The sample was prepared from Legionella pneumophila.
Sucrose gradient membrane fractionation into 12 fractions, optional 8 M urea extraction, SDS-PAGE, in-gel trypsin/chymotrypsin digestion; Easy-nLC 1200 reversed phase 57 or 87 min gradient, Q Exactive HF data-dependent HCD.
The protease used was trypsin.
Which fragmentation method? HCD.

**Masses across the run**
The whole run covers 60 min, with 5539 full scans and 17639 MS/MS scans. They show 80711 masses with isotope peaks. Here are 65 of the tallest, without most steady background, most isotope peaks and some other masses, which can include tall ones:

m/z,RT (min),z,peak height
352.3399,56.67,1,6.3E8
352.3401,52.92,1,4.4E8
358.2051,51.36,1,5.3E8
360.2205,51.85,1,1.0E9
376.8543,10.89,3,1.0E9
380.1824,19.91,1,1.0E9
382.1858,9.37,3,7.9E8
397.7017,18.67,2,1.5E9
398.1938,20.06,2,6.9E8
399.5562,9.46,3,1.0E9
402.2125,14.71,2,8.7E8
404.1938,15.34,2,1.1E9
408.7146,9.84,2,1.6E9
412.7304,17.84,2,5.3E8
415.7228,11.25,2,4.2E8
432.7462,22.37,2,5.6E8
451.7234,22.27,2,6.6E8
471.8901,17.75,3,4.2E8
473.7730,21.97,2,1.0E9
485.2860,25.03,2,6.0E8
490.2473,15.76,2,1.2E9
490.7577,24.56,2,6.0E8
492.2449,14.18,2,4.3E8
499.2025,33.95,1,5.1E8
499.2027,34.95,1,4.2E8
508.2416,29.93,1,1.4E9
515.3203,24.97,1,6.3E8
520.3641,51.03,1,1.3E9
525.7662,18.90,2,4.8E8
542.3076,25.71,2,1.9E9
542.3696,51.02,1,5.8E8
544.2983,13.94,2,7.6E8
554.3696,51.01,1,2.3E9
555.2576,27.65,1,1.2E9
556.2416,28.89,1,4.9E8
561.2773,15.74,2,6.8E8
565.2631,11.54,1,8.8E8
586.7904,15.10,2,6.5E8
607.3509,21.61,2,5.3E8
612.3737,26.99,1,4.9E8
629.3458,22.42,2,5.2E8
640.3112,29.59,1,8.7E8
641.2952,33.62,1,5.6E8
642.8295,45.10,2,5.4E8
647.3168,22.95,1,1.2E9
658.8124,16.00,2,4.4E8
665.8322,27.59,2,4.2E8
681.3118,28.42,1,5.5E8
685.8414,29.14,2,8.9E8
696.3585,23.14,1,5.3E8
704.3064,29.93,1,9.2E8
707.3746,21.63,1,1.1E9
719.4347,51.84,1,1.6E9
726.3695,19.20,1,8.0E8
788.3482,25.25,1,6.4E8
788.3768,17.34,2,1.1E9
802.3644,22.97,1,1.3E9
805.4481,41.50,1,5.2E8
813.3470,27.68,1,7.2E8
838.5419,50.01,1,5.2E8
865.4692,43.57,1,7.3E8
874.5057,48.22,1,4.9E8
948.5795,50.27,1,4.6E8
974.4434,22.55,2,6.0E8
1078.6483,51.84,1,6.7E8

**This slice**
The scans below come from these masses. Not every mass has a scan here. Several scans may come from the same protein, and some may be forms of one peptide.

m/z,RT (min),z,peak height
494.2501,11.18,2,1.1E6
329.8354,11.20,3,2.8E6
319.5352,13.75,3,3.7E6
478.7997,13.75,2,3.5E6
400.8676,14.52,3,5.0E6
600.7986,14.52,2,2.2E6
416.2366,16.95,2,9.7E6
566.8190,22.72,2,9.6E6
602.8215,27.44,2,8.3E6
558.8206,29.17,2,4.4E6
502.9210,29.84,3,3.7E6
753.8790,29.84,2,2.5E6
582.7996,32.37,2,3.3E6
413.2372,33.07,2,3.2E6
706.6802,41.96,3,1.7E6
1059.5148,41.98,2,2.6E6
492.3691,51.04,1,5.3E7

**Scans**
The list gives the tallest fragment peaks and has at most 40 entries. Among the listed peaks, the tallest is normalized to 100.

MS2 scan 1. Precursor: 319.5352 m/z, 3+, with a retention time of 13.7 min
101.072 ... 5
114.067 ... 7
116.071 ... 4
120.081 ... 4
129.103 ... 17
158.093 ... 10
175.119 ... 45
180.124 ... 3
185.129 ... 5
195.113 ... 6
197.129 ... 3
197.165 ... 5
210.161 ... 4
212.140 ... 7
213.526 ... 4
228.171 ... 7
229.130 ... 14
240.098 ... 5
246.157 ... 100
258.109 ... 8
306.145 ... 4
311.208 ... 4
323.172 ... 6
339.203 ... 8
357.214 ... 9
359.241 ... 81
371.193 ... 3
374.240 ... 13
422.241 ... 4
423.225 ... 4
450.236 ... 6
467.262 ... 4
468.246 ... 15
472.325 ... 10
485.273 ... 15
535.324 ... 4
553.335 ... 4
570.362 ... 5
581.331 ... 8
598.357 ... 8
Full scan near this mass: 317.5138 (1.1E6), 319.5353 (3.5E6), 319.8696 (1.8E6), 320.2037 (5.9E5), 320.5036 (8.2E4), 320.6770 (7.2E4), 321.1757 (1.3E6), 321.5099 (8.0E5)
Leading candidate: KVEQLIAR (prob. 99%)
From: DNA translocase FtsK (JBJ86_14875, A0A129WBF9)
Fragment annotation: 175.119 [y1], 246.157 [y2], 359.241 [y3], 180.124 [y3²⁺], 472.325 [y4], 228.171 [b2], 357.214 [b3], 485.273 [b4], 598.357 [b5], 158.093 [y1-NH3], 229.130 [y2-NH3], 210.161 [b2-H2O], 339.203 [b3-H2O], 467.262 [b4-H2O], 468.246 [b4-NH3], 581.331 [b5-NH3], 570.362 [a5], 185.129 [IA internal], 240.098 [EQ-H2O internal], 258.109 [EQ internal], 371.193 [EQL internal], 101.072 [immonium Q]

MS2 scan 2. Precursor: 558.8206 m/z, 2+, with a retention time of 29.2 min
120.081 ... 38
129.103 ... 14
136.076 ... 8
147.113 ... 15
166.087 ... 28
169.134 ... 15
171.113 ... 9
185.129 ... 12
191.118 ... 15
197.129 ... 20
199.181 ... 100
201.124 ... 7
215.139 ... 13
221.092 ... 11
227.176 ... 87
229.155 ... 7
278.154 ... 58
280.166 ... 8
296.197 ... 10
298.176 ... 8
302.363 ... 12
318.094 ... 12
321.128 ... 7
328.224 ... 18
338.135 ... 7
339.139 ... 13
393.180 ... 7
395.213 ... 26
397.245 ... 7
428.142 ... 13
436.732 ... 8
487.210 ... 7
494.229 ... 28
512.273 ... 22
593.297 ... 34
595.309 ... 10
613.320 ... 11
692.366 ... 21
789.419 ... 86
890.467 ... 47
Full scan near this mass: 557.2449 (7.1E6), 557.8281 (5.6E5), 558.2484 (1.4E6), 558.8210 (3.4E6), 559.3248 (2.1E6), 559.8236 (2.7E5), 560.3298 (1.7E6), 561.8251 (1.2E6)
Leading candidate: LLTPVVTDMK (prob. 99%)
From: DNA translocase FtsK (JBJ86_14875, A0A129WBF9)
Fragment annotation: 147.113 [y1], 278.154 [y2], 393.180 [y3], 494.229 [y4], 593.297 [y5], 692.366 [y6], 789.419 [y7], 395.213 [y7²⁺], 890.467 [y8], 227.176 [b2], 328.224 [b3], 129.103 [y1-H2O], 436.732 [y8-H2O²⁺], 199.181 [a2], 169.134 [PV-CO internal], 197.129 [PV internal], 201.124 [VT internal], 215.139 [LT internal], 280.166 [TPV-H2O internal], 296.197 [PVV internal], 298.176 [TPV internal], 397.245 [TPVV internal], 512.273 [PVVTD internal]

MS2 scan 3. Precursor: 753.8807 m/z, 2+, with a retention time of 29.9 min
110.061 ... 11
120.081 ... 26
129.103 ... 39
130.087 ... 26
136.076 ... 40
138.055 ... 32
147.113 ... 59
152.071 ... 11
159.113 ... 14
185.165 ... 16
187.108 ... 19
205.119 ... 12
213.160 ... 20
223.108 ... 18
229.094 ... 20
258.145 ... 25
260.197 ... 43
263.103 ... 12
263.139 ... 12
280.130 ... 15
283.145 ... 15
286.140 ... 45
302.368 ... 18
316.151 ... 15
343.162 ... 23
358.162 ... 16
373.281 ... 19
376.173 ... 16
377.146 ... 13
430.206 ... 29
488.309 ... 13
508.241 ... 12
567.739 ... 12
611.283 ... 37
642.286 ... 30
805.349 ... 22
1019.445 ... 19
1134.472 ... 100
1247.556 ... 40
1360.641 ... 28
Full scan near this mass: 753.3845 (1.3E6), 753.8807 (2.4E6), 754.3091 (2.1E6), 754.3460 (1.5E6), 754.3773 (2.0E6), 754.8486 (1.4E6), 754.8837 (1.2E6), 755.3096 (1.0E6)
Leading candidate: SRGEPDYVDDILK (prob. 99%)
From: DNA translocase FtsK (JBJ86_14875, A0A129WBF9)
Fragment annotation: 147.113 [y1], 260.197 [y2], 373.281 [y3], 488.309 [y4], 430.206 [b4], 642.286 [b6], 805.349 [b7], 1019.445 [b9], 1134.472 [b10], 567.739 [b10²⁺], 1247.556 [b11], 1360.641 [b12], 129.103 [y1-H2O], 130.087 [y1-NH3], 263.139 [YV internal], 136.076 [immonium Y]

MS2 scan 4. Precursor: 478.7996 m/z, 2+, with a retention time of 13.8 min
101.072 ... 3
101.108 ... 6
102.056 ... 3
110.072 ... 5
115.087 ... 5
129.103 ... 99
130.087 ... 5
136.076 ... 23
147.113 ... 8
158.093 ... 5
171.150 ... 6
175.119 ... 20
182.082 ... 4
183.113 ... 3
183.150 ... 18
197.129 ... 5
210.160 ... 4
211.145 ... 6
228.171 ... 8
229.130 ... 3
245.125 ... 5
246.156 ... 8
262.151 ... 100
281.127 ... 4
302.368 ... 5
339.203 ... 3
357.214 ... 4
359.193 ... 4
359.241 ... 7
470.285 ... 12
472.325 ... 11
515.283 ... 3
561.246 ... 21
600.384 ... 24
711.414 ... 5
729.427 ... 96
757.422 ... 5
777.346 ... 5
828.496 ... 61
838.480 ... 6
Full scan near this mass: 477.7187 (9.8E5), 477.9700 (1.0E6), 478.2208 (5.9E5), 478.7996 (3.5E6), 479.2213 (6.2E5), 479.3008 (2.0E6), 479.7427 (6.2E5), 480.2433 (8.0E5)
The same neutral mass as scan 1, at another charge and at about the same time. The peaks in common include that scan's b2, b3, y1, y2, y3 and y4.
Leading candidate: KVEQLIAR (prob. 99%)
From: DNA translocase FtsK (JBJ86_14875, A0A129WBF9)
Fragment annotation: 175.119 [y1], 246.156 [y2], 359.241 [y3], 472.325 [y4], 600.384 [y5], 729.427 [y6], 828.496 [y7], 228.171 [b2], 357.214 [b3], 158.093 [y1-NH3], 229.130 [y2-NH3], 711.414 [y6-H2O], 210.160 [b2-H2O], 211.145 [b2-NH3], 339.203 [b3-H2O], 101.108 [a1], 470.285 [p-NH3²⁺], 101.072 [immonium Q], 102.056 [immonium E]

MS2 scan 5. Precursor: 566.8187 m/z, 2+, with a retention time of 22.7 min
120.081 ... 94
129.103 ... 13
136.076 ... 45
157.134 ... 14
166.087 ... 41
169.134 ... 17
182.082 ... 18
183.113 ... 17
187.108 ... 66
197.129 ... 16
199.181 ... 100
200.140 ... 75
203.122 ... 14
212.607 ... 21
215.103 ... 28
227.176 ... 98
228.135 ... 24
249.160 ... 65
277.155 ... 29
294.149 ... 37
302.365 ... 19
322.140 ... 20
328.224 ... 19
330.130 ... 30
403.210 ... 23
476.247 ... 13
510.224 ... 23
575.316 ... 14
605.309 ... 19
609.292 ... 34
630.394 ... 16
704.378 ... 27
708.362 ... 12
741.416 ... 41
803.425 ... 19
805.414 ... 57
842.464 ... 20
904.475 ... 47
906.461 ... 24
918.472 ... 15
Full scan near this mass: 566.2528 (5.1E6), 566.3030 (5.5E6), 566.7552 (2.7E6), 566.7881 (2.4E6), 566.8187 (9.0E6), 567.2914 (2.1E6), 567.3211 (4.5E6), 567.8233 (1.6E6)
Compared with scan 2, this peptide measures about 16.00 Da heavier. Shared peaks include scan 2's b2 and b3. Shifted by that mass: scan 2's y2 to 294.149, y4 to 510.224, y5 to 609.292, y6 to 708.362, y7 to 805.414.
Leading candidate: LLTPVVTDM[Oxidation]K (prob. 99%)
From: DNA translocase FtsK (JBJ86_14875, A0A129WBF9)
Fragment annotation: 294.149 [y2], 510.224 [y4], 609.292 [y5], 708.362 [y6], 805.414 [y7], 403.210 [y7²⁺], 906.461 [y8], 227.176 [b2], 328.224 [b3], 129.103 [y1-H2O], 741.416 [y7-CH4SO], 842.464 [y8-CH4SO], 199.181 [a2]

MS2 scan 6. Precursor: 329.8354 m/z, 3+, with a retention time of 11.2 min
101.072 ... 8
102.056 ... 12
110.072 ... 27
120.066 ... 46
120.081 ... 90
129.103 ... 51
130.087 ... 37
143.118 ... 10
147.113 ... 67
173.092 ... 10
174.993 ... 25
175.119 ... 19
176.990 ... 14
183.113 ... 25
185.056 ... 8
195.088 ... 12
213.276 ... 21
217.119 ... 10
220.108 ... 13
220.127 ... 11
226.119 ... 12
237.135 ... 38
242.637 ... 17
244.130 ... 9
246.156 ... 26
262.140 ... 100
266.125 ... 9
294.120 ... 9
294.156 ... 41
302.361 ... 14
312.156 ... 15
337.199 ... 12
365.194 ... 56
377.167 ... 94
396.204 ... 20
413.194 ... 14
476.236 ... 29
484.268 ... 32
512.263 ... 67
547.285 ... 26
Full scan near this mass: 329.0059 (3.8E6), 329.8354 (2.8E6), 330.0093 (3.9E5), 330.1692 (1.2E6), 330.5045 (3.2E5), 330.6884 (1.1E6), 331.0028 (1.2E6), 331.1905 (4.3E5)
Leading candidate: VHGAFVDDK (prob. 99%)
From: DNA translocase FtsK (JBJ86_14875, A0A129WBF9)
Fragment annotation: 147.113 [y1], 262.140 [y2], 377.167 [y3], 476.236 [y4], 312.156 [y5²⁺], 237.135 [b2], 294.156 [b3], 365.194 [b4], 512.263 [b5], 129.103 [y1-H2O], 130.087 [y1-NH3], 244.130 [y2-H2O], 337.199 [a4], 484.268 [a5], 195.088 [HG internal], 266.125 [HGA internal], 413.194 [HGAF internal], 110.072 [immonium H], 120.081 [immonium F]

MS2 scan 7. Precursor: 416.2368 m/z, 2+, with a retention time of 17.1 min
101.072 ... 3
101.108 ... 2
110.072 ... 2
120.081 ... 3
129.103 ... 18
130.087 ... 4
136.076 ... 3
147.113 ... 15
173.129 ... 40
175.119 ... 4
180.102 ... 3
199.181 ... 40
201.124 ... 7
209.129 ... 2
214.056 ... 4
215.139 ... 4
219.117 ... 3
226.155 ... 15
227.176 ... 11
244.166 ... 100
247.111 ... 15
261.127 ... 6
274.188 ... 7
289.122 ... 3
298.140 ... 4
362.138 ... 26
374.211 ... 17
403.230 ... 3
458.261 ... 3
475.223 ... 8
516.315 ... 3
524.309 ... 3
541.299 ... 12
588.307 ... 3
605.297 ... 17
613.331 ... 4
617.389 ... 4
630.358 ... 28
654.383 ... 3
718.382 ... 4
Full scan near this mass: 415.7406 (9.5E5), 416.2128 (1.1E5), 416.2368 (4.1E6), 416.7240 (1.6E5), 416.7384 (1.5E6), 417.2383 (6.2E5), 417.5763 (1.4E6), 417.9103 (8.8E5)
Leading candidate: LIM[Oxidation]VDPK (prob. 99%)
From: DNA translocase FtsK (JBJ86_14875, A0A129WBF9)
Fragment annotation: 147.113 [y1], 244.166 [y2], 458.261 [y4], 605.297 [y5], 718.382 [y6], 227.176 [b2], 374.211 [b3], 588.307 [b5], 129.103 [y1-H2O], 130.087 [y1-NH3], 226.155 [y2-H2O], 541.299 [y5-CH4SO], 654.383 [y6-CH4SO], 524.309 [b5-CH4SO], 199.181 [a2], 219.117 [M[Oxidation]V-CO internal], 247.111 [M[Oxidation]V internal], 261.127 [IM[Oxidation] internal], 362.138 [M[Oxidation]VD internal], 475.223 [IM[Oxidation]VD internal], 101.108 [immonium K]

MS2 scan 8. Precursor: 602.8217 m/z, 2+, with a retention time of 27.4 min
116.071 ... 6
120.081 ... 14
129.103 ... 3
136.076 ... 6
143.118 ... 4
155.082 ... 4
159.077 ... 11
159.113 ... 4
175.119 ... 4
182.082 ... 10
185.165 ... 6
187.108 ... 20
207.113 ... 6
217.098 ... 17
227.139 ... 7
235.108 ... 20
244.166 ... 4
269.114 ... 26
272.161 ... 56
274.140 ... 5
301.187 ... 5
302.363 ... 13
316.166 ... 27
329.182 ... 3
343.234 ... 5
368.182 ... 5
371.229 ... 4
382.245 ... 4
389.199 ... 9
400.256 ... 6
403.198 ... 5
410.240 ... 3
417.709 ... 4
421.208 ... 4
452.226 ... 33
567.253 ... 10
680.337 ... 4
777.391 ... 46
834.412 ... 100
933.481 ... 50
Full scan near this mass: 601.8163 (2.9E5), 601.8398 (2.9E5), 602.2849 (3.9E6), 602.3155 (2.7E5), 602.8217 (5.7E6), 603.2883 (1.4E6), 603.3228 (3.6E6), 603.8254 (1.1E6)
Leading candidate: TGIVGPLDGGYR (prob. 99%)
From: DNA translocase FtsK (JBJ86_14875, A0A129WBF9)
Fragment annotation: 175.119 [y1], 452.226 [y4], 567.253 [y5], 680.337 [y6], 777.391 [y7], 389.199 [y7²⁺], 834.412 [y8], 417.709 [y8²⁺], 933.481 [y9], 159.077 [b2], 272.161 [b3], 371.229 [b4], 410.240 [b5-H2O], 244.166 [a3], 343.234 [a4], 155.082 [GP internal], 136.076 [immonium Y]

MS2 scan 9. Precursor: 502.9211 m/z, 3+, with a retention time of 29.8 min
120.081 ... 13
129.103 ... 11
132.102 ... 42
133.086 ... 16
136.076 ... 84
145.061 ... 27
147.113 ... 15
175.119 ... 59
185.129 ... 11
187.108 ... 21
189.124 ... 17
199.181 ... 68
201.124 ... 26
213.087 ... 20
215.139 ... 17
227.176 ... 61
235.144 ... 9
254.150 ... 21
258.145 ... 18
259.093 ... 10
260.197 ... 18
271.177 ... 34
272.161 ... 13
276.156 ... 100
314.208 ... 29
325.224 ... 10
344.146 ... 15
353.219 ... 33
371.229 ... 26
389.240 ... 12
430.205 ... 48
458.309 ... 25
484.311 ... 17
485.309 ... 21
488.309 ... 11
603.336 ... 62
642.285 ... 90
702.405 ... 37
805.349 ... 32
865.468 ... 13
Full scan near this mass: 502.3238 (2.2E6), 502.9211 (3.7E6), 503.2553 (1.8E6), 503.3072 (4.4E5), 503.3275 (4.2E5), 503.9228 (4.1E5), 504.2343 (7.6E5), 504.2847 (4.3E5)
Same neutral mass as scan 3, in a different charge state and at about the same time. The peaks in common include that scan's b4, b6, b7, y1, y2 and y4.
Leading candidate: SRGEPDYVDDILK (prob. 99%)
From: DNA translocase FtsK (JBJ86_14875, A0A129WBF9)
Fragment annotation: 147.113 [y1], 260.197 [y2], 488.309 [y4], 603.336 [y5], 702.405 [y6], 865.468 [y7], 430.205 [b4], 642.285 [b6], 805.349 [b7], 129.103 [y1-H2O], 344.146 [DDI internal], 136.076 [immonium Y]

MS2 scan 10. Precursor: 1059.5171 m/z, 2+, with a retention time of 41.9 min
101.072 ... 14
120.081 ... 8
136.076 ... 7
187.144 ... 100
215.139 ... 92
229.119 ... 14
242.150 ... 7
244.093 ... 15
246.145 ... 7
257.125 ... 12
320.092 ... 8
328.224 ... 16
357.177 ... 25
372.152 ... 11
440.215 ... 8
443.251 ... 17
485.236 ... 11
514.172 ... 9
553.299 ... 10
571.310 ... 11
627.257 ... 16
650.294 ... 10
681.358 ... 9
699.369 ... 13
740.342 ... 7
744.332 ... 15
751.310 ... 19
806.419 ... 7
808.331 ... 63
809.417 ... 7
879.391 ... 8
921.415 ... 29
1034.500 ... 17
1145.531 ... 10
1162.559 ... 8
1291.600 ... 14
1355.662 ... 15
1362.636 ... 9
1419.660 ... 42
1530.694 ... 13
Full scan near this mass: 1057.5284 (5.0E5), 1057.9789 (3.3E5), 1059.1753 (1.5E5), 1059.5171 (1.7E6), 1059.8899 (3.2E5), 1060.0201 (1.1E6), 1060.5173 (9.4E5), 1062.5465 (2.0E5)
Leading candidate: TILDQQGAEQLLGHGDM[Oxidation]LY (prob. 99%)
From: DNA translocase FtsK (JBJ86_14875, A0A129WBF9)
Fragment annotation: 751.310 [y6], 808.331 [y7], 921.415 [y8], 1034.500 [y9], 1162.559 [y10], 1291.600 [y11], 1362.636 [y12], 1419.660 [y13], 215.139 [b2], 328.224 [b3], 443.251 [b4], 571.310 [b5], 699.369 [b6], 744.332 [y7-CH4SO], 1145.531 [y10-NH3], 1355.662 [y13-CH4SO], 1530.694 [y14-NH3], 553.299 [b5-H2O], 681.358 [b6-H2O], 809.417 [b8-H2O], 187.144 [a2], 229.119 [LD internal], 242.150 [QL internal], 244.093 [DQ internal], 257.125 [QQ internal], 320.092 [GDM[Oxidation] internal], 357.177 [LDQ internal], 372.152 [DQQ internal], 485.236 [LDQQ internal], 101.072 [immonium Q], 136.076 [immonium Y]

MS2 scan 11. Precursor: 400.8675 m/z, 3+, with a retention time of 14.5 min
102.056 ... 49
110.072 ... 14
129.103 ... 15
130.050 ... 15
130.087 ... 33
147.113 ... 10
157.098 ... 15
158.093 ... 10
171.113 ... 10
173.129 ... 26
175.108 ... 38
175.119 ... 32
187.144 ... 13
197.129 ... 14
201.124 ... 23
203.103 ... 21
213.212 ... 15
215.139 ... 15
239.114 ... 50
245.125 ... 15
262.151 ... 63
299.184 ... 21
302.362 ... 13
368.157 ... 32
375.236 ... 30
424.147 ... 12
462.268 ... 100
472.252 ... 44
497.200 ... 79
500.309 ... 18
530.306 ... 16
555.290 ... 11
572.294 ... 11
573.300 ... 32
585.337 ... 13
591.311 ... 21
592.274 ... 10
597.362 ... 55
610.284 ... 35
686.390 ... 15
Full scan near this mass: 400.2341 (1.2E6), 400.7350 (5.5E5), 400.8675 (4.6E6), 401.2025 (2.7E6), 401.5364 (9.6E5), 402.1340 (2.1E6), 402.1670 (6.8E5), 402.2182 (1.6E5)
Leading candidate: THEELESLSR (prob. 99%)
From: DNA translocase FtsK (JBJ86_14875, A0A129WBF9)
Fragment annotation: 175.119 [y1], 262.151 [y2], 375.236 [y3], 462.268 [y4], 591.311 [y5], 239.114 [b2], 368.157 [b3], 497.200 [b4], 610.284 [b5], 158.093 [y1-NH3], 245.125 [y2-NH3], 573.300 [y5-H2O], 686.390 [y6-H2O], 592.274 [b5-H2O], 173.129 [SL-CO internal], 201.124 [SL internal], 102.056 [immonium E], 110.072 [immonium H]

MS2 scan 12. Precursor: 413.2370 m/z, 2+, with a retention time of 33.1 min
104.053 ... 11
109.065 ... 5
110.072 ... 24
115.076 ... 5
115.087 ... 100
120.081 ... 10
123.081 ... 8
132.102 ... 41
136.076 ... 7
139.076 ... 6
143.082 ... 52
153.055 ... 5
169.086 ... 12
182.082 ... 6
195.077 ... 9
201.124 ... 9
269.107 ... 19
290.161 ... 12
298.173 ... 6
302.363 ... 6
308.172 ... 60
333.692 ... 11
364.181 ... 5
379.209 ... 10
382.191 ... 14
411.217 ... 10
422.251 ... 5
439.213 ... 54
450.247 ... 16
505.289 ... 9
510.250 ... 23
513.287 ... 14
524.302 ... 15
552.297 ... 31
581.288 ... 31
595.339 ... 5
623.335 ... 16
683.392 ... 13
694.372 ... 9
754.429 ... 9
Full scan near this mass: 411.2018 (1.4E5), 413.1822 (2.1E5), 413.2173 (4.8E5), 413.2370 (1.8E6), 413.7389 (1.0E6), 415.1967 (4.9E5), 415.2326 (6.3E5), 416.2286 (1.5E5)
Leading candidate: AAGIHMIL (prob. 99%)
From: DNA translocase FtsK (JBJ86_14875, A0A129WBF9)
Fragment annotation: 132.102 [y1], 513.287 [y4], 683.392 [y6], 754.429 [y7], 143.082 [b2], 450.247 [b5], 581.288 [b6], 694.372 [b7], 115.087 [a2], 422.251 [a5], 269.107 [HM internal], 308.172 [GIH internal], 379.209 [AGIH internal], 382.191 [IHM internal], 439.213 [GIHM internal], 104.053 [immonium M], 110.072 [immonium H]

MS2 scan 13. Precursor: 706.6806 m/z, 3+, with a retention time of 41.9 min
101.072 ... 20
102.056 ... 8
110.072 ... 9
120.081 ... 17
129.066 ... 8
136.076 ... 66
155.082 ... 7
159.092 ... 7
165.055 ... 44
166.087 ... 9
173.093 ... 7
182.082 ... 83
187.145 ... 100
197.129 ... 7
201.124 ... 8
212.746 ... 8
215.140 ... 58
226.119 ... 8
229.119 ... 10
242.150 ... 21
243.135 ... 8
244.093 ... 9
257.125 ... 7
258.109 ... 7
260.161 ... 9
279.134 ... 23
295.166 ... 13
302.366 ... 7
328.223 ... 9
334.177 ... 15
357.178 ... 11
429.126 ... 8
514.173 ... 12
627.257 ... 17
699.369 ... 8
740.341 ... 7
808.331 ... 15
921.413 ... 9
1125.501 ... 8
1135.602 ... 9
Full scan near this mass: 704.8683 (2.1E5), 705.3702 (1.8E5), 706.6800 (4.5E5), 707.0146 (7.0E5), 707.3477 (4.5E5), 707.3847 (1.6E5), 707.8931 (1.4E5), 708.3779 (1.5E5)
The same neutral mass as scan 10, in a different charge state and at about the same time. Shared peaks include scan 10's b2, b3, b6, y7 and y8.
Leading candidate: TILDQQGAEQLLGHGDM[Oxidation]LY (prob. 90%)
From: DNA translocase FtsK (JBJ86_14875, A0A129WBF9)
Fragment annotation: 182.082 [y1], 295.166 [y2], 808.331 [y7], 921.413 [y8], 215.140 [b2], 328.223 [b3], 699.369 [b6], 197.129 [b2-H2O], 187.145 [a2], 129.066 [GA internal], 201.124 [LD-CO internal], 229.119 [LD internal], 242.150 [QL internal], 244.093 [DQ internal], 257.125 [QQ internal], 258.109 [EQ internal], 357.178 [LDQ internal], 101.072 [immonium Q], 102.056 [immonium E], 110.072 [immonium H], 136.076 [immonium Y]

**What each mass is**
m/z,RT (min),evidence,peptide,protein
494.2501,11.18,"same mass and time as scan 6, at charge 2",VHGAFVDDK,DNA translocase FtsK (A0A129WBF9)
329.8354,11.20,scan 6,VHGAFVDDK,DNA translocase FtsK (A0A129WBF9)
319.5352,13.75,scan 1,KVEQLIAR,DNA translocase FtsK (A0A129WBF9)
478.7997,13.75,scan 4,KVEQLIAR,DNA translocase FtsK (A0A129WBF9)
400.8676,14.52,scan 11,THEELESLSR,DNA translocase FtsK (A0A129WBF9)
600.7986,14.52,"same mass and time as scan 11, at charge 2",THEELESLSR,DNA translocase FtsK (A0A129WBF9)
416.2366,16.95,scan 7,LIM[Oxidation]VDPK,DNA translocase FtsK (A0A129WBF9)
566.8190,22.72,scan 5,LLTPVVTDM[Oxidation]K,DNA translocase FtsK (A0A129WBF9)
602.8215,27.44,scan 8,TGIVGPLDGGYR,DNA translocase FtsK (A0A129WBF9)
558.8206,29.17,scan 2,LLTPVVTDMK,DNA translocase FtsK (A0A129WBF9)
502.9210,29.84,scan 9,SRGEPDYVDDILK,DNA translocase FtsK (A0A129WBF9)
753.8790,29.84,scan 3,SRGEPDYVDDILK,DNA translocase FtsK (A0A129WBF9)
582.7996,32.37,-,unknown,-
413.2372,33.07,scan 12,AAGIHMIL,DNA translocase FtsK (A0A129WBF9)
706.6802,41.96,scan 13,TILDQQGAEQLLGHGDM[Oxidation]LY,DNA translocase FtsK (A0A129WBF9)
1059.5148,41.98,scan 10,TILDQQGAEQLLGHGDM[Oxidation]LY,DNA translocase FtsK (A0A129WBF9)
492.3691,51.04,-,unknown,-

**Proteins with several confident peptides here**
- Scans 1, 2, 3, 4, 5, 6, 7, 8, 9, 10, 11, 12 and 13: 9 peptides of DNA translocase FtsK (JBJ86_14875, A0A129WBF9). These scans cover residues 317-326, 479-485, 498-507, 593-600, 607-614, 648-666, 677-685, 696-708 and 773-784 of its 794 residues.